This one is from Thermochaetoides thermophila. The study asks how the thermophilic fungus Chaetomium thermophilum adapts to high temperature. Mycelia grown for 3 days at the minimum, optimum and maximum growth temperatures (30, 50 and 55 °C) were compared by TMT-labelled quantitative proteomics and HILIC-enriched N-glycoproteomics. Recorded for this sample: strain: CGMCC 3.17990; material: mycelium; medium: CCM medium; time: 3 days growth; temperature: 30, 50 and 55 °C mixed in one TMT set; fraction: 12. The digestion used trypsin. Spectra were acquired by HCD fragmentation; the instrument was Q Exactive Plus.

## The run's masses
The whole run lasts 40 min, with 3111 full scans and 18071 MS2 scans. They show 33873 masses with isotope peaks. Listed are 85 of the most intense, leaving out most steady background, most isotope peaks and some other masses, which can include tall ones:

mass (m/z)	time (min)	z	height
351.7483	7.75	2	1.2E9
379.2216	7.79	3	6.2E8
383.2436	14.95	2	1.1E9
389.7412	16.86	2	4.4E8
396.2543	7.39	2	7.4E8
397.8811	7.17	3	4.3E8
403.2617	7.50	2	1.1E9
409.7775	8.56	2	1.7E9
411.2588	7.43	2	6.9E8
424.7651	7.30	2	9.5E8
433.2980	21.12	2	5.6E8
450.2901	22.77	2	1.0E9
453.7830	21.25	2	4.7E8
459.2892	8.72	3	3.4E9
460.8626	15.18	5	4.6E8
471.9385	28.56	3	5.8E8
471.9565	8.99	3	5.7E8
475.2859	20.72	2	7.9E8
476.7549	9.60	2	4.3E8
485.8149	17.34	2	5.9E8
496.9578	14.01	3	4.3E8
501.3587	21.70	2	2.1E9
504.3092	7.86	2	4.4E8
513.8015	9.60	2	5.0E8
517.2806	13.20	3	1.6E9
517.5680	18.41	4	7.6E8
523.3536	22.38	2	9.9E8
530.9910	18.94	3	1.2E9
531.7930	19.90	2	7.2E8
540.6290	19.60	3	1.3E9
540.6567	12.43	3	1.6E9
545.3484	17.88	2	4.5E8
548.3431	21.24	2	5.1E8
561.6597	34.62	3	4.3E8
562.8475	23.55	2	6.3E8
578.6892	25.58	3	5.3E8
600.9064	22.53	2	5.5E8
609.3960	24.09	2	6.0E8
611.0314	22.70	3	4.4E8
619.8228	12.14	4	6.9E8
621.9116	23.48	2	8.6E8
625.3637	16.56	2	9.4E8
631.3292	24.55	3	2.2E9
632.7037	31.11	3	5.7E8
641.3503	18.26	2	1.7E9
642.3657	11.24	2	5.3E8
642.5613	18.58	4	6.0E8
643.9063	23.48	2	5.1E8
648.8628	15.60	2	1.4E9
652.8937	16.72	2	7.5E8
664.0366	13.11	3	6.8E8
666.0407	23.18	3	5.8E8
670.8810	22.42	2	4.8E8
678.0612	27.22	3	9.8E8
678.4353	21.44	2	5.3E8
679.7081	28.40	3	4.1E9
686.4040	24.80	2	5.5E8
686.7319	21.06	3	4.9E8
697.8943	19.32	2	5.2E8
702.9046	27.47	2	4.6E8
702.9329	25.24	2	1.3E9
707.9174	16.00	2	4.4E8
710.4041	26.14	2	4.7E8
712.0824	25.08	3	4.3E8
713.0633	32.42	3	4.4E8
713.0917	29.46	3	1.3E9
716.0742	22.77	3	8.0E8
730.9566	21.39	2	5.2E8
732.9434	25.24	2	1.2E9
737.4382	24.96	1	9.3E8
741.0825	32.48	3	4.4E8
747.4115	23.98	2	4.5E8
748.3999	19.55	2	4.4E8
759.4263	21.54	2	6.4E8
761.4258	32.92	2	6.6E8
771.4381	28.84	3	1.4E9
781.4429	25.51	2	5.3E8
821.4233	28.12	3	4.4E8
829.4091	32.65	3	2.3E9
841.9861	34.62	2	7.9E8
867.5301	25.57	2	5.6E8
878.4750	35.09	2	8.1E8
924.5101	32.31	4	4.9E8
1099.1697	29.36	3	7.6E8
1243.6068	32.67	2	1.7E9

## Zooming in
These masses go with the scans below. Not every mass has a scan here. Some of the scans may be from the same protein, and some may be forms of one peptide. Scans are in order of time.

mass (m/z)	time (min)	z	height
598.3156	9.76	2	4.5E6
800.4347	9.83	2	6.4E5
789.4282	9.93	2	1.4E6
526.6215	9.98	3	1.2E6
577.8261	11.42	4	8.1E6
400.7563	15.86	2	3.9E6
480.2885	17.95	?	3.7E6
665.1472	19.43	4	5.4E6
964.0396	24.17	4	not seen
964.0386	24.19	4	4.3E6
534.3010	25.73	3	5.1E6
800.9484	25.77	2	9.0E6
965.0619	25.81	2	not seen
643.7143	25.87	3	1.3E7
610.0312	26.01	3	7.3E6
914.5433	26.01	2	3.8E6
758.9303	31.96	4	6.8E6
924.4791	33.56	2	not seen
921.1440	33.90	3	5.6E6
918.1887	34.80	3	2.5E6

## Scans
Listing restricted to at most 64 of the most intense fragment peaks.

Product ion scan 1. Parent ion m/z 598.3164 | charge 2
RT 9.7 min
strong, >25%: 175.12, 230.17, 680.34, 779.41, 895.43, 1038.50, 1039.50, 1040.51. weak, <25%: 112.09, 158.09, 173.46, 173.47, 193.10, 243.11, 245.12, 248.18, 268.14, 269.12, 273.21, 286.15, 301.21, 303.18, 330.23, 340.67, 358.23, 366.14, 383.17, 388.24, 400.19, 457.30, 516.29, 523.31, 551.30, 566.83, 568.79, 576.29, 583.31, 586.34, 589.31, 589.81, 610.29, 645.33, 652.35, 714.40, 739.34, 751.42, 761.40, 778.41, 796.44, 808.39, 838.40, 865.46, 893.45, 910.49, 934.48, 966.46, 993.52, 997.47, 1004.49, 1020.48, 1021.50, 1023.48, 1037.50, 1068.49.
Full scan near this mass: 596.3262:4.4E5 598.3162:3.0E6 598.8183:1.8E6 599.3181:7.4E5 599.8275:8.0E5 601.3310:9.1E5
Candidate: (tmt)-ASYEVNQR [firm, 99%]
Assignments: 175.12 y1; 303.18 y2; 516.29 y4; 645.33 y5; 808.39 y6; 895.43 y7; 301.21 b1; 388.24 b2; 551.30 b3; 680.34 b4; 779.41 b5; 893.45 b6; 1021.50 b7; 158.09 y1-NH3; 286.15 y2-NH3; 400.19 y3-NH3; 761.40 b5-H2O; 1004.49 b7-NH3; 273.21 a1; 523.31 a3; 652.35 a4; 751.42 a5; 865.46 a6; 993.52 a7; 589.31 prec-H2O++; 589.81 prec-NH3++; 112.09 R-NH3 immonium; 230.17 cleaved tag

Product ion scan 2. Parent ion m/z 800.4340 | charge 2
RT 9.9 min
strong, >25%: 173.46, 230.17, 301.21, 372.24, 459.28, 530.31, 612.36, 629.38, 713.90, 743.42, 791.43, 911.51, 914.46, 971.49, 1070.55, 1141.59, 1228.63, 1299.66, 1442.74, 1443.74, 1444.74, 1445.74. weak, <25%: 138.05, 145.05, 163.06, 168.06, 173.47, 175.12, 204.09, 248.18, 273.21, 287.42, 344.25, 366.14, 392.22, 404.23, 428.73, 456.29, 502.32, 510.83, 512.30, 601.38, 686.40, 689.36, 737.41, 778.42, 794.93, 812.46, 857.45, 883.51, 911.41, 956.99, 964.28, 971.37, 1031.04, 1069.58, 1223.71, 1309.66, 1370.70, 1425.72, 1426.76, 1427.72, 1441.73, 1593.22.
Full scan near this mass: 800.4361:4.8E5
Candidate: (tmt)-AASAVGGPAPSTASAR [firm, 99%]
Assignments: 175.12 y1; 404.23 y4; 689.36 y7; 857.45 y9; 914.46 y10; 971.49 y11; 1070.55 y12; 1141.59 y13; 1228.63 y14; 1299.66 y15; 301.21 b1; 372.24 b2; 459.28 b3; 530.31 b4; 629.38 b5; 686.40 b6; 743.42 b7; 911.51 b9; 512.30 b4-H2O; 273.21 a1; 344.25 a2; 502.32 a4; 601.38 a5; 883.51 a9; 791.43 prec-H2O++; 230.17 cleaved tag

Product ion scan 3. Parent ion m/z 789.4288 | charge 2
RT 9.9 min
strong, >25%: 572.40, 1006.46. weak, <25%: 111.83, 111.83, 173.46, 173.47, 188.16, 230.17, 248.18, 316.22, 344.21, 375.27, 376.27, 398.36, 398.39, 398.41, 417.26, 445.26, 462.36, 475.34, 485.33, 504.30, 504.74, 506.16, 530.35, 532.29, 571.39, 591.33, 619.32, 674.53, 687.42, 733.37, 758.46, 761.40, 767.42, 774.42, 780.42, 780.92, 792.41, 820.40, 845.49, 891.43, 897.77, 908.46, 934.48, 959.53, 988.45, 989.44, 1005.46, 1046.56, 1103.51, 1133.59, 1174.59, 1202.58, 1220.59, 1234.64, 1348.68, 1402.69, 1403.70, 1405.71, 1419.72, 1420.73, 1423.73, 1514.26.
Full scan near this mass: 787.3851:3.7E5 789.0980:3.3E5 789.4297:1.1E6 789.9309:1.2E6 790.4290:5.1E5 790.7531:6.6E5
Candidate: (tmt)-NTSSNSADPVK(tmt) [firm, 99%]
Assignments: 376.27 y1; 475.34 y2; 572.40 y3; 687.42 y4; 758.46 y5; 845.49 y6; 959.53 y7; 1046.56 y8; 1133.59 y9; 1234.64 y10; 344.21 b1; 445.26 b2; 532.29 b3; 619.32 b4; 733.37 b5; 820.40 b6; 891.43 b7; 1006.46 b8; 1103.51 b9; 1202.58 b10; 988.45 b8-H2O; 989.44 b8-NH3; 316.22 a1; 417.26 a2; 504.30 a3; 591.33 a4; 792.41 a6; 1174.59 a10; 780.42 prec-H2O++; 780.92 prec-NH3++; 230.17 cleaved tag

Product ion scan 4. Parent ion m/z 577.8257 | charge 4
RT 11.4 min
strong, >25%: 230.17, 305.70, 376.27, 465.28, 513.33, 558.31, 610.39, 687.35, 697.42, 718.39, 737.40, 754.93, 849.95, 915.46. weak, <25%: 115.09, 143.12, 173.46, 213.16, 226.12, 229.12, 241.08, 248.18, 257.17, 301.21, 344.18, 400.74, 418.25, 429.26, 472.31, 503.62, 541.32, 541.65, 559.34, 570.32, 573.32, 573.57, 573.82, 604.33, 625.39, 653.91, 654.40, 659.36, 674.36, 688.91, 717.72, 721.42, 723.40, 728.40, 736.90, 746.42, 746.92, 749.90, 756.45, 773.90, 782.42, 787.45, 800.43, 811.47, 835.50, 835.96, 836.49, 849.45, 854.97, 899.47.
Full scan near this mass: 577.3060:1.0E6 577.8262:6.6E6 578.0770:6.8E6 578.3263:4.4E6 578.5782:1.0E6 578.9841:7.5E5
Candidate: (tmt)-AQEELDSGGK(tmt)PQPHK(tmt) [firm, 99%]
Assignments: 376.27 y1; 513.33 y2; 257.17 y2++; 610.39 y3; 305.70 y3++; 835.50 y5; 418.25 y5++; 625.39 y7++; 697.42 y9++; 465.28 y9+++; 754.93 y10++; 503.62 y10+++; 811.47 y11++; 541.32 y11+++; 301.21 b1; 429.26 b2; 558.31 b3; 687.35 b4; 800.43 b5; 915.46 b6; 737.40 b10++; 849.95 b12++; 721.42 y4-NH3; 688.91 y9-NH3++; 746.42 y10-NH3++; 782.42 b5-H2O; 728.40 b10-H2O++; 659.36 a4; 573.32 prec-H2O++++; 573.57 prec-NH3++++; 226.12 int(PQ); 229.12 int(LD); 472.31 int(GGK(tmt)); 559.34 int(SGGK(tmt)); 230.17 cleaved tag; 541.65 y11+++ M+1; 573.82 prec-NH3++++ M+1; 746.92 y10-NH3++ M+1

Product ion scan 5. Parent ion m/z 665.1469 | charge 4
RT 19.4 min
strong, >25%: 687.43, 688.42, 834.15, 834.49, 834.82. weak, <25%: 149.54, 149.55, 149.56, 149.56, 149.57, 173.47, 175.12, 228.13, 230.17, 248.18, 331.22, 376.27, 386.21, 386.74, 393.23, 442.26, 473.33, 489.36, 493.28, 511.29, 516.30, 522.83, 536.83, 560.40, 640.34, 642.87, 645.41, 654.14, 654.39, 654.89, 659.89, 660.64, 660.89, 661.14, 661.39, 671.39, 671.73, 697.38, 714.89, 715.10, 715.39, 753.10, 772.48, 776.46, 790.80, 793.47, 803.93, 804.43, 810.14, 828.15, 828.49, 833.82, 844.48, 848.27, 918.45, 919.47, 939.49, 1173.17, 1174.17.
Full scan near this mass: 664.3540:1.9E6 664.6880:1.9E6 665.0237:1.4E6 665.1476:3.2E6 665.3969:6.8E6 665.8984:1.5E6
Candidate: (tmt)-TANAQK(tmt)PDGSVQK(tmt)PFLLR [firm, 99%]
Assignments: 175.12 y1; 645.41 y5; 687.43 y10++; 793.47 y12++; 776.46 y17+++; 331.22 b1; 516.30 b3; 715.39 b5; 536.83 b6++; 642.87 b8++; 714.89 b10++; 671.73 b13+++; 753.10 b15+++; 790.80 b16+++; 828.49 b17+++; 697.38 b5-H2O; 660.64 prec-H2O++++; 660.89 prec-NH3++++; 230.17 cleaved tag; 661.14 prec-NH3++++ M+1; 661.39 prec-NH3++++ M+2

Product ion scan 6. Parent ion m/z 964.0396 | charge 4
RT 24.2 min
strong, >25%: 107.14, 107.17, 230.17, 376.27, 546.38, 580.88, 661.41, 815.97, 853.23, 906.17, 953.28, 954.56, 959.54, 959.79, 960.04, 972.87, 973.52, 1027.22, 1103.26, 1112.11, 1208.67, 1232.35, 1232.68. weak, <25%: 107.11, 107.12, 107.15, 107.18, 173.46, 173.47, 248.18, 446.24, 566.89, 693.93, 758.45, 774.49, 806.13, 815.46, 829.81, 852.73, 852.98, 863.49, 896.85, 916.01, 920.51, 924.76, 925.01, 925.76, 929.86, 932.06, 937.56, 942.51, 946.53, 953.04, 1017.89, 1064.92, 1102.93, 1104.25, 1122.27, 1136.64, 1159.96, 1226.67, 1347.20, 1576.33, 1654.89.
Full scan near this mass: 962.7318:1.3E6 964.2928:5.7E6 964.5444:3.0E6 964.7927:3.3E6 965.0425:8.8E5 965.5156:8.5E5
Candidate: (tmt)-TDK(tmt)K(tmt)PEEDAEDLK(tmt)ATQAEYLDGLK(tmt) [firm, 99%]
Assignments: 376.27 y1; 546.38 y3; 661.41 y4; 774.49 y5; 937.56 y6; 954.56 y13++; 1112.11 y16++; 1347.20 y20++; 1136.64 y22+++; 852.73 y22++++; 446.24 b2; 580.88 b4++; 693.93 b6++; 758.45 b7++; 815.97 b8++; 916.01 b10++; 973.52 b11++; 806.13 b13+++; 829.81 b14+++; 863.49 b15+++; 906.17 b16+++; 929.86 b17+++; 972.87 b18+++; 1027.22 b19+++; 1064.92 b20+++; 1103.26 b21+++; 1122.27 b22+++; 1159.96 b23+++; 959.54 prec-H2O++++; 959.79 prec-NH3++++; 230.17 cleaved tag; 852.98 y22++++ M+1; 853.23 y22++++ M+2; 960.04 prec-NH3++++ M+1

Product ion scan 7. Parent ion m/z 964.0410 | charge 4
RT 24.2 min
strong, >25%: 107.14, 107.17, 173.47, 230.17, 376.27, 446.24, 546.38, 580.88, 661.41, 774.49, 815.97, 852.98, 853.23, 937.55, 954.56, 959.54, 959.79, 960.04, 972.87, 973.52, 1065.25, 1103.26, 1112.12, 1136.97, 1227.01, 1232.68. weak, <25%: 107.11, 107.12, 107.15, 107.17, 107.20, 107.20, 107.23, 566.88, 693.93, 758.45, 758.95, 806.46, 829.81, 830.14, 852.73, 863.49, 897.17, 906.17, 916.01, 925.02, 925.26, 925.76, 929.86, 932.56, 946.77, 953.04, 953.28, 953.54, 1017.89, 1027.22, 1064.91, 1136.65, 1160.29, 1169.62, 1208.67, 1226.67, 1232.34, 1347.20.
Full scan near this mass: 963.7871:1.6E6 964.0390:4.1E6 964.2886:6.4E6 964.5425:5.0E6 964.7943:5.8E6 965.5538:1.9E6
Same precursor as scan 6 and at about the same time. Recurring here: that scan's y4, y5, y6, y13++, y16++, y20++, y22+++ and y22++++.
Candidate: (tmt)-TDK(tmt)K(tmt)PEEDAEDLK(tmt)ATQAEYLDGLK(tmt) [firm, 99%]
Assignments: 376.27 y1; 546.38 y3; 661.41 y4; 774.49 y5; 937.55 y6; 954.56 y13++; 1112.12 y16++; 1169.62 y17++; 1347.20 y20++; 1136.65 y22+++; 852.73 y22++++; 446.24 b2; 580.88 b4++; 693.93 b6++; 758.45 b7++; 815.97 b8++; 916.01 b10++; 973.52 b11++; 829.81 b14+++; 863.49 b15+++; 906.17 b16+++; 929.86 b17+++; 972.87 b18+++; 1027.22 b19+++; 1064.91 b20+++; 1103.26 b21+++; 959.54 prec-H2O++++; 959.79 prec-NH3++++; 230.17 cleaved tag; 758.95 b7++ M+1; 830.14 b14+++ M+1; 852.98 y22++++ M+1; 853.23 y22++++ M+2; 960.04 prec-NH3++++ M+1; 1065.25 b20+++ M+1; 1136.97 y22+++ M+1

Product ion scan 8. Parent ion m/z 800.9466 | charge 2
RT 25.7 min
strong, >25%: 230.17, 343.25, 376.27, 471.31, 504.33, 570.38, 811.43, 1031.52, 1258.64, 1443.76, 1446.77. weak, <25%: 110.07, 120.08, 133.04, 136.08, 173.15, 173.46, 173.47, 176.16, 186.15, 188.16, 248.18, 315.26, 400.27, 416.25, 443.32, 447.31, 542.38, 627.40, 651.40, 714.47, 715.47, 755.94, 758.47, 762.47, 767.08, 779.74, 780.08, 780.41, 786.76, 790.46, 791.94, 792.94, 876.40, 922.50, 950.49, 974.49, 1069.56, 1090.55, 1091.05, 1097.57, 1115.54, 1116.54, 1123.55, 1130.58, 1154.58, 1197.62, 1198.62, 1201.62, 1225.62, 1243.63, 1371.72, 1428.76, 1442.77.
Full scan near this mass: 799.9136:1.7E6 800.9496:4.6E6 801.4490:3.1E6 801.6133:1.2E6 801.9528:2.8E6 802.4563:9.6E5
Candidate: (tmt)-LGAVGYC(cam)FGAK(tmt) [firm, 99%]
Assignments: 376.27 y1; 447.31 y2; 504.33 y3; 651.40 y4; 811.43 y5; 974.49 y6; 1031.52 y7; 1130.58 y8; 1201.62 y9; 1258.64 y10; 343.25 b1; 400.27 b2; 471.31 b3; 570.38 b4; 627.40 b5; 790.46 b6; 950.49 b7; 1097.57 b8; 1154.58 b9; 1225.62 b10; 315.26 a1; 443.32 a3; 542.38 a4; 762.47 a6; 922.50 a7; 1069.56 a8; 1197.62 a10; 791.94 prec-H2O++; 120.08 F immonium; 133.04 C(cam) immonium; 136.08 Y immonium; 230.17 cleaved tag; 1198.62 a10 M+1

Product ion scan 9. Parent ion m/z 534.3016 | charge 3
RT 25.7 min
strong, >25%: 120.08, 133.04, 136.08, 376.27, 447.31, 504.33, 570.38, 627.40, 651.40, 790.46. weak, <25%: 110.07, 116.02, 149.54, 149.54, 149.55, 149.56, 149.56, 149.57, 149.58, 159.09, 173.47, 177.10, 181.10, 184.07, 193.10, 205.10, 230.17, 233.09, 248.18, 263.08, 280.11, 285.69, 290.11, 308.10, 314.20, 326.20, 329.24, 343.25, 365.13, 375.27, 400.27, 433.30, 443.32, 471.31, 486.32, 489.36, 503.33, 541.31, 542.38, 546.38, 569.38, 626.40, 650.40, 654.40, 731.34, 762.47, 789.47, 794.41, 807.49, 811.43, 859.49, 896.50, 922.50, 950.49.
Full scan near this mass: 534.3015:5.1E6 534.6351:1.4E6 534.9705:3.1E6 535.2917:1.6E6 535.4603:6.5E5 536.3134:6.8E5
Same neutral mass as scan 8, in a different charge state and at about the same time. Recurring here: that scan's b5, b6, b7, y1, y2, y3, y4 and y5.
Candidate: (tmt)-LGAVGYC(cam)FGAK(tmt) [firm, 99%]
Assignments: 376.27 y1; 447.31 y2; 504.33 y3; 651.40 y4; 326.20 y4++; 811.43 y5; 343.25 b1; 400.27 b2; 471.31 b3; 570.38 b4; 627.40 b5; 790.46 b6; 950.49 b7; 486.32 y3-H2O; 794.41 y5-NH3; 443.32 a3; 542.38 a4; 762.47 a6; 922.50 a7; 177.10 int(FG-CO); 205.10 int(FG); 280.11 int(C(cam)F-CO); 308.10 int(C(cam)F); 365.13 int(C(cam)FG); 120.08 F immonium; 133.04 C(cam) immonium; 136.08 Y immonium; 230.17 cleaved tag

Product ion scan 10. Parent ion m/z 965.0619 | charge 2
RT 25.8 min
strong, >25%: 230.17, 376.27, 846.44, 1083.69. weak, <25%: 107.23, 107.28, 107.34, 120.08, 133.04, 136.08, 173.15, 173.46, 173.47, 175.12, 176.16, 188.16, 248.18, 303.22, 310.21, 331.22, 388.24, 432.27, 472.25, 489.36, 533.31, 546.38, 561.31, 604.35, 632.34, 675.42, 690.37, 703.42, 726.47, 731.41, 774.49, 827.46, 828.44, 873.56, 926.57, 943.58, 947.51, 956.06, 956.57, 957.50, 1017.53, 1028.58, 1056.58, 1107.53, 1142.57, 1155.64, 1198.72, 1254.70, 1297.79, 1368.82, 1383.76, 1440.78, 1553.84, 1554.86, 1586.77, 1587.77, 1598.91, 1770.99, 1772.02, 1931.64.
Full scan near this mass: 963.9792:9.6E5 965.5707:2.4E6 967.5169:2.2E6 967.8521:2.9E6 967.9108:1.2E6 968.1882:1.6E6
Candidate: (tmt)-TTEAVDPIVVEGIK(tmt) [firm, 99%]
Assignments: 376.27 y1; 489.36 y2; 546.38 y3; 675.42 y4; 774.49 y5; 873.56 y6; 1083.69 y8; 1198.72 y9; 1297.79 y10; 1368.82 y11; 1598.91 y13; 331.22 b1; 432.27 b2; 561.31 b3; 632.34 b4; 731.41 b5; 846.44 b6; 1056.58 b8; 1155.64 b9; 1254.70 b10; 1383.76 b11; 1440.78 b12; 1553.84 b13; 303.22 a1; 533.31 a3; 604.35 a4; 703.42 a5; 1028.58 a8; 956.06 prec-H2O++; 310.21 int(PIV); 230.17 cleaved tag; 956.57 prec-H2O++ M+1; 1554.86 b13 M+1

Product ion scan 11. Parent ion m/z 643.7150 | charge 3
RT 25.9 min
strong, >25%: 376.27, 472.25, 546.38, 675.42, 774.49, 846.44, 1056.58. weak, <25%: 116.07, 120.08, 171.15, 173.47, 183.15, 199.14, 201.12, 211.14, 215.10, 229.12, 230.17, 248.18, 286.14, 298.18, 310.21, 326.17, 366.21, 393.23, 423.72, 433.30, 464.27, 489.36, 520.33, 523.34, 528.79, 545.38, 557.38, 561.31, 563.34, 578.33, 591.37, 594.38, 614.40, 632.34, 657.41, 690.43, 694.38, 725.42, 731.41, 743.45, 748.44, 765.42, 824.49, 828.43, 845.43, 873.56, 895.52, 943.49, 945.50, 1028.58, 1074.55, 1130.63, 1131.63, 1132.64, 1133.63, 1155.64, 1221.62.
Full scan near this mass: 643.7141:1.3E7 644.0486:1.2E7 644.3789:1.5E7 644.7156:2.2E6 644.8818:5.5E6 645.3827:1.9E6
Same neutral mass as scan 10, in a different charge state and at about the same time. Recurring here: scan 10's b8, b9, y1, y2, y3, y4, y5 and y6.
Candidate: (tmt)-TTEAVDPIVVEGIK(tmt) [firm, 99%]
Assignments: 376.27 y1; 489.36 y2; 546.38 y3; 675.42 y4; 774.49 y5; 873.56 y6; 561.31 b3; 632.34 b4; 731.41 b5; 846.44 b6; 943.49 b7; 1056.58 b8; 1155.64 b9; 657.41 y4-H2O; 828.43 b6-H2O; 1028.58 a8; 171.15 int(VV-CO); 183.15 int(PI-CO); 199.14 int(VV); 201.12 int(VE-CO); 211.14 int(PI); 215.10 int(VD); 229.12 int(VE); 286.14 int(AVD); 310.21 int(PIV); 326.17 int(DPI); 230.17 cleaved tag

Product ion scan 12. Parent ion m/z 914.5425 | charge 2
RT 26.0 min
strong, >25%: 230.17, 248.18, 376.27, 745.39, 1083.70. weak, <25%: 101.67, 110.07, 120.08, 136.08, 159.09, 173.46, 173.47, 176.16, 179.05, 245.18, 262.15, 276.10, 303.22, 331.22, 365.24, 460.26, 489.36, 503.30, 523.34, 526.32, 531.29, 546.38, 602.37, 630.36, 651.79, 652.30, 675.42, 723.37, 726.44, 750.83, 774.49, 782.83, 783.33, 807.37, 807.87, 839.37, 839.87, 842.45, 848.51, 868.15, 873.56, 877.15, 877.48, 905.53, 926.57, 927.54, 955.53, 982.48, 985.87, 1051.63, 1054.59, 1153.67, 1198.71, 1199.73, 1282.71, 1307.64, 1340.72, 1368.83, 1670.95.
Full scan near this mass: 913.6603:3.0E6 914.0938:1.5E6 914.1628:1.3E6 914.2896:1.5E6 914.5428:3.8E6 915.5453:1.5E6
Relative to scan 10, this peptide measures about 101.04 Da lighter. Shared peaks include that scan's y2, y3, y4, y5, y6, y8, y9 and y11. Shifted by that mass: that scan's b3 to 460.26 (b2 here), b4 to 531.29 (b3 here), b5 to 630.36 (b4 here), b6 to 745.39 (b5 here), b8 to 955.53 (b7 here).
Candidate: (tmt)-TEAVDPIVVEGIK(tmt) [firm, 99%]
Assignments: 376.27 y1; 489.36 y2; 546.38 y3; 675.42 y4; 774.49 y5; 873.56 y6; 1083.70 y8; 1198.71 y9; 1368.83 y11; 331.22 b1; 460.26 b2; 531.29 b3; 630.36 b4; 745.39 b5; 842.45 b6; 955.53 b7; 1054.59 b8; 1153.67 b9; 1282.71 b10; 303.22 a1; 503.30 a3; 602.37 a4; 927.54 a7; 905.53 prec-H2O++; 230.17 cleaved tag

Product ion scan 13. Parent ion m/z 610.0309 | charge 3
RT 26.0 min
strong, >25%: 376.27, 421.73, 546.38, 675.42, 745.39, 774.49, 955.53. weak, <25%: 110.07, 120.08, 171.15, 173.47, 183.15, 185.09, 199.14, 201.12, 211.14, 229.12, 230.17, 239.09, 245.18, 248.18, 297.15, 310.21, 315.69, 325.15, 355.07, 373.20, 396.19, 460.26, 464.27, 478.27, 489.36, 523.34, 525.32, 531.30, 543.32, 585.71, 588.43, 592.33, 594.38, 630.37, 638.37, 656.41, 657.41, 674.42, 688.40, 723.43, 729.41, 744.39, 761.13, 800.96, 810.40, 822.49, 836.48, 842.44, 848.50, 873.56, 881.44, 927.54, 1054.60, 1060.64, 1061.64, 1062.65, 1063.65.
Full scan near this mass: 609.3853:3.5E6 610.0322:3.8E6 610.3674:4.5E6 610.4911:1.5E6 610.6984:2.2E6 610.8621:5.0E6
Same neutral mass as scan 12, at another charge and at about the same time. Shared peaks include that scan's b7, b8, y1, y2, y3, y4, y5 and y6.
Candidate: (tmt)-TEAVDPIVVEGIK(tmt) [firm, 99%]
Assignments: 376.27 y1; 489.36 y2; 245.18 y2++; 546.38 y3; 675.42 y4; 774.49 y5; 873.56 y6; 460.26 b2; 531.30 b3; 630.37 b4; 745.39 b5; 842.44 b6; 955.53 b7; 1054.60 b8; 657.41 y4-H2O; 927.54 a7; 171.15 int(VV-CO); 183.15 int(PI-CO); 199.14 int(VV); 201.12 int(VE-CO); 211.14 int(PI); 229.12 int(VE); 310.21 int(PIV); 230.17 cleaved tag

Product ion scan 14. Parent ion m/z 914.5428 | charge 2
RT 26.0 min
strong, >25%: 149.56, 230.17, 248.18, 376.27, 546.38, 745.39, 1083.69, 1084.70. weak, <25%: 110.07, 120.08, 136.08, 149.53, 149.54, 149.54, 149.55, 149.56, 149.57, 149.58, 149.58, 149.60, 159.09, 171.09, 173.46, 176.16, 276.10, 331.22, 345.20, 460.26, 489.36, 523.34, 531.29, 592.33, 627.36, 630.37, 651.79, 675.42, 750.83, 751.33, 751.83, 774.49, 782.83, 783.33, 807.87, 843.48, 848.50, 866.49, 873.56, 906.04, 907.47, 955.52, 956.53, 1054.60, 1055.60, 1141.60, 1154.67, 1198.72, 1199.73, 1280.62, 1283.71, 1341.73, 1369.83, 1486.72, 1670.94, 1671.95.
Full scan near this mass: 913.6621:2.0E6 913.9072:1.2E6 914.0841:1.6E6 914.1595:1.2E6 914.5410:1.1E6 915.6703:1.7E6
The same neutral mass as scan 13, at another charge and at about the same time. Recurring here: scan 13's b7, b8, y1, y2, y3, y4, y5 and y6.
Candidate: (tmt)-TEAVDPIVVEGIK(tmt) [firm, 99%]
Assignments: 376.27 y1; 489.36 y2; 546.38 y3; 675.42 y4; 774.49 y5; 873.56 y6; 1083.69 y8; 1198.72 y9; 331.22 b1; 460.26 b2; 531.29 b3; 630.37 b4; 745.39 b5; 955.52 b7; 1054.60 b8; 230.17 cleaved tag; 956.53 b7 M+1

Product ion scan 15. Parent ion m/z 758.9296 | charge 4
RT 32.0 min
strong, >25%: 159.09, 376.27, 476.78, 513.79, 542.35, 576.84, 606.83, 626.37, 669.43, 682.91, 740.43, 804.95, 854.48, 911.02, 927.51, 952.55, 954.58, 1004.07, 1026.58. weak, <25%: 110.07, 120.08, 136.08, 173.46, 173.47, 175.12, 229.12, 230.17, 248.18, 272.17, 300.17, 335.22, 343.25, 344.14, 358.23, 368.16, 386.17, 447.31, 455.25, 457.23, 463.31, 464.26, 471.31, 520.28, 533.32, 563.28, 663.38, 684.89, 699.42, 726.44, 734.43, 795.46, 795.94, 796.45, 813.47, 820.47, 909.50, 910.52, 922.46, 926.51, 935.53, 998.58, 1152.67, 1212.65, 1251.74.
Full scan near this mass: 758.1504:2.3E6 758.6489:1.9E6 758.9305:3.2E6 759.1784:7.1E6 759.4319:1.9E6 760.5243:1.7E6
Candidate: (tmt)-QIAPSSNVWLVEDIVSLPADHK(tmt)R [firm, 99%]
Assignments: 175.12 y1; 669.43 y3; 335.22 y3++; 952.55 y6; 476.78 y6++; 533.32 y7++; 1152.67 y8; 576.84 y8++; 1251.74 y9; 626.37 y9++; 682.91 y10++; 740.43 y11++; 804.95 y12++; 854.48 y13++; 911.02 y14++; 1004.07 y15++; 358.23 b1; 471.31 b2; 542.35 b3; 726.44 b5; 813.47 b6; 927.51 b7; 1026.58 b8; 1212.65 b9; 935.53 y6-NH3; 795.94 y12-H2O++; 795.46 b6-H2O; 909.50 b7-H2O; 998.58 a8; 229.12 int(VE); 272.17 int(WL-CO); 300.17 int(WL); 344.14 int(VED); 386.17 int(PSSN); 457.23 int(LVED); 110.07 H immonium; 159.09 W immonium; 230.17 cleaved tag; 796.45 y12-H2O++ M+1

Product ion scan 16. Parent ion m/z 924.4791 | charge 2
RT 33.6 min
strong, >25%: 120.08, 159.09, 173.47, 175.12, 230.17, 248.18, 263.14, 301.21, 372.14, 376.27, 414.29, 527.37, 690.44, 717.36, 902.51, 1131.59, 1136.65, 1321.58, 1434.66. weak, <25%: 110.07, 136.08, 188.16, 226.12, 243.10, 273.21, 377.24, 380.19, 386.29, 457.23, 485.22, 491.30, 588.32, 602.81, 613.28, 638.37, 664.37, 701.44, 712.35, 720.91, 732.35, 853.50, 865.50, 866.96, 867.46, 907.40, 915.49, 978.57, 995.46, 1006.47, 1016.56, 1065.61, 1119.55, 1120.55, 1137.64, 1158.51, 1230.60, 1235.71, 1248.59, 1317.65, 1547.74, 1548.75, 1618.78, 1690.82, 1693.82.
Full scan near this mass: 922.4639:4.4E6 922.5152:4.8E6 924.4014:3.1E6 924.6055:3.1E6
Candidate: (tmt)-AILYYYDEGWLGR [firm, 99%]
Assignments: 175.12 y1; 588.32 y5; 717.36 y6; 995.46 y8; 1158.51 y9; 1321.58 y10; 1434.66 y11; 1547.74 y12; 301.21 b1; 414.29 b2; 527.37 b3; 690.44 b4; 853.50 b5; 1016.56 b6; 1131.59 b7; 1317.65 b9; 273.21 a1; 386.29 a2; 136.08 Y immonium; 159.09 W immonium; 230.17 cleaved tag; 1548.75 y12 M+1

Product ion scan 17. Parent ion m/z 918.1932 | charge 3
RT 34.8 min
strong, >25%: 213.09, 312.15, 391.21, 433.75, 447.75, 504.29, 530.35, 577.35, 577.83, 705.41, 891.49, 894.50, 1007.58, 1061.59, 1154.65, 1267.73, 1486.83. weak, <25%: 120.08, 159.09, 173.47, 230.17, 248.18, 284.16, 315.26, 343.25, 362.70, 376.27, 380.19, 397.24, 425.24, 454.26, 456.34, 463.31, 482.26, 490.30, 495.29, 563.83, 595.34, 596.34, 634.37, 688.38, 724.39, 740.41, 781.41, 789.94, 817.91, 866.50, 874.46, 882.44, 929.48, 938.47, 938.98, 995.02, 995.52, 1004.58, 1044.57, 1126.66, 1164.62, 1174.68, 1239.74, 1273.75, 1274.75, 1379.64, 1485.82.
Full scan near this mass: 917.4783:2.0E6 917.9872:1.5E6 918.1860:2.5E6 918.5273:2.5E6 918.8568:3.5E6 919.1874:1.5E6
Candidate: (tmt)-AH(cam)TGAGILFLPDVIGIWQNSK(tmt) [tentative, 40%]
Assignments: 376.27 y1; 463.31 y2; 577.35 y3; 705.41 y4; 891.49 y5; 1004.58 y6; 1061.59 y7; 1174.68 y8; 1273.75 y9; 1485.82 y11; 495.29 b2; 596.34 b3; 724.39 b5; 362.70 b5++; 781.41 b6; 391.21 b6++; 894.50 b7; 447.75 b7++; 1007.58 b8; 504.29 b8++; 1154.65 b9; 577.83 b9++; 1267.73 b10; 634.37 b10++; 740.41 b12++; 789.94 b13++; 688.38 y4-NH3; 874.46 y5-NH3; 1044.57 y7-NH3; 866.50 a7; 1126.66 a9; 1239.74 a10; 213.09 int(PD); 312.15 int(PDV); 425.24 int(LPDV); 482.26 int(PDVIG); 595.34 int(PDVIGI); 120.08 F immonium; 159.09 W immonium; 230.17 cleaved tag; 1274.75 y9 M+1; 1486.83 y11 M+1

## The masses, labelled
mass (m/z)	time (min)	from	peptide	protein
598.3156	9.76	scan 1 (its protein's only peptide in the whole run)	(tmt)-ASYEVNQR	Protein CASP (G0SGX5) (rests on one peptide)
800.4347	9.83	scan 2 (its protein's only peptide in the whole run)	(tmt)-AASAVGGPAPSTASAR	Uncharacterized protein (G0S8P0) (rests on one peptide)
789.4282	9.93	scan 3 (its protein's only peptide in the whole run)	(tmt)-NTSSNSADPVK(tmt)	Threonine synthase (G0RZ80) (rests on one peptide)
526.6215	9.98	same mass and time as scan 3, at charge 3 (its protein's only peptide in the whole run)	(tmt)-NTSSNSADPVK(tmt)	Threonine synthase (G0RZ80) (rests on one peptide)
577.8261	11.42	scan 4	(tmt)-AQEELDSGGK(tmt)PQPHK(tmt)	Uncharacterized protein (G0RYY7)
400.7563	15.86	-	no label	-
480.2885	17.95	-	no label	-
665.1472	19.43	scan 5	(tmt)-TANAQK(tmt)PDGSVQK(tmt)PFLLR	Uncharacterized protein (G0RYY7)
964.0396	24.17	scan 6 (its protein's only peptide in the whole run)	(tmt)-TDK(tmt)K(tmt)PEEDAEDLK(tmt)ATQAEYLDGLK(tmt)	H/ACA ribonucleoprotein complex subunit 2 (G0SEE5) (rests on one peptide)
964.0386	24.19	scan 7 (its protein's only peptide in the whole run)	(tmt)-TDK(tmt)K(tmt)PEEDAEDLK(tmt)ATQAEYLDGLK(tmt)	H/ACA ribonucleoprotein complex subunit 2 (G0SEE5) (rests on one peptide)
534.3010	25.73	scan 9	(tmt)-LGAVGYC(cam)FGAK(tmt)	Putative cytoplasm protein (G0S8P8)
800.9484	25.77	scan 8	(tmt)-LGAVGYC(cam)FGAK(tmt)	Putative cytoplasm protein (G0S8P8)
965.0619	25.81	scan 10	(tmt)-TTEAVDPIVVEGIK(tmt)	Putative cytoplasm protein (G0S8P8)
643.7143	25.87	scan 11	(tmt)-TTEAVDPIVVEGIK(tmt)	Putative cytoplasm protein (G0S8P8)
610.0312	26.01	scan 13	(tmt)-TEAVDPIVVEGIK(tmt)	Putative cytoplasm protein (G0S8P8)
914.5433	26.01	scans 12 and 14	(tmt)-TEAVDPIVVEGIK(tmt)	Putative cytoplasm protein (G0S8P8)
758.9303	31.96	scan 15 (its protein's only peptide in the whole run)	(tmt)-QIAPSSNVWLVEDIVSLPADHK(tmt)R	Dolichyl-phosphate-mannose--protein mannosyltransferase (G0SET1) (rests on one peptide)
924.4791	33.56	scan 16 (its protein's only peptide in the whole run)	(tmt)-AILYYYDEGWLGR	Putative oxysterol binding protein (G0S2I9) (rests on one peptide)
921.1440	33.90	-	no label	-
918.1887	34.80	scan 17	(tmt)-AH(cam)TGAGILFLPDVIGIWQNSK(tmt) (only a guess)	Putative cytoplasm protein (G0S8P8), if the peptide is right

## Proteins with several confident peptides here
- Scans 4 and 5: 2 peptides of Uncharacterized protein (CTHT_0001040, G0RYY7, Chaetomium thermophilum). These scans cover residues 149-166 and 519-533 of its 931 residues.
- Scans 8, 9, 10, 11, 12, 13 and 14: 3 peptides of Putative cytoplasm protein (CTHT_0039900, G0S8P8, Chaetomium thermophilum). These scans cover residues 112-125 and 136-146 of its 252 residues. Scan 17 may belong here too.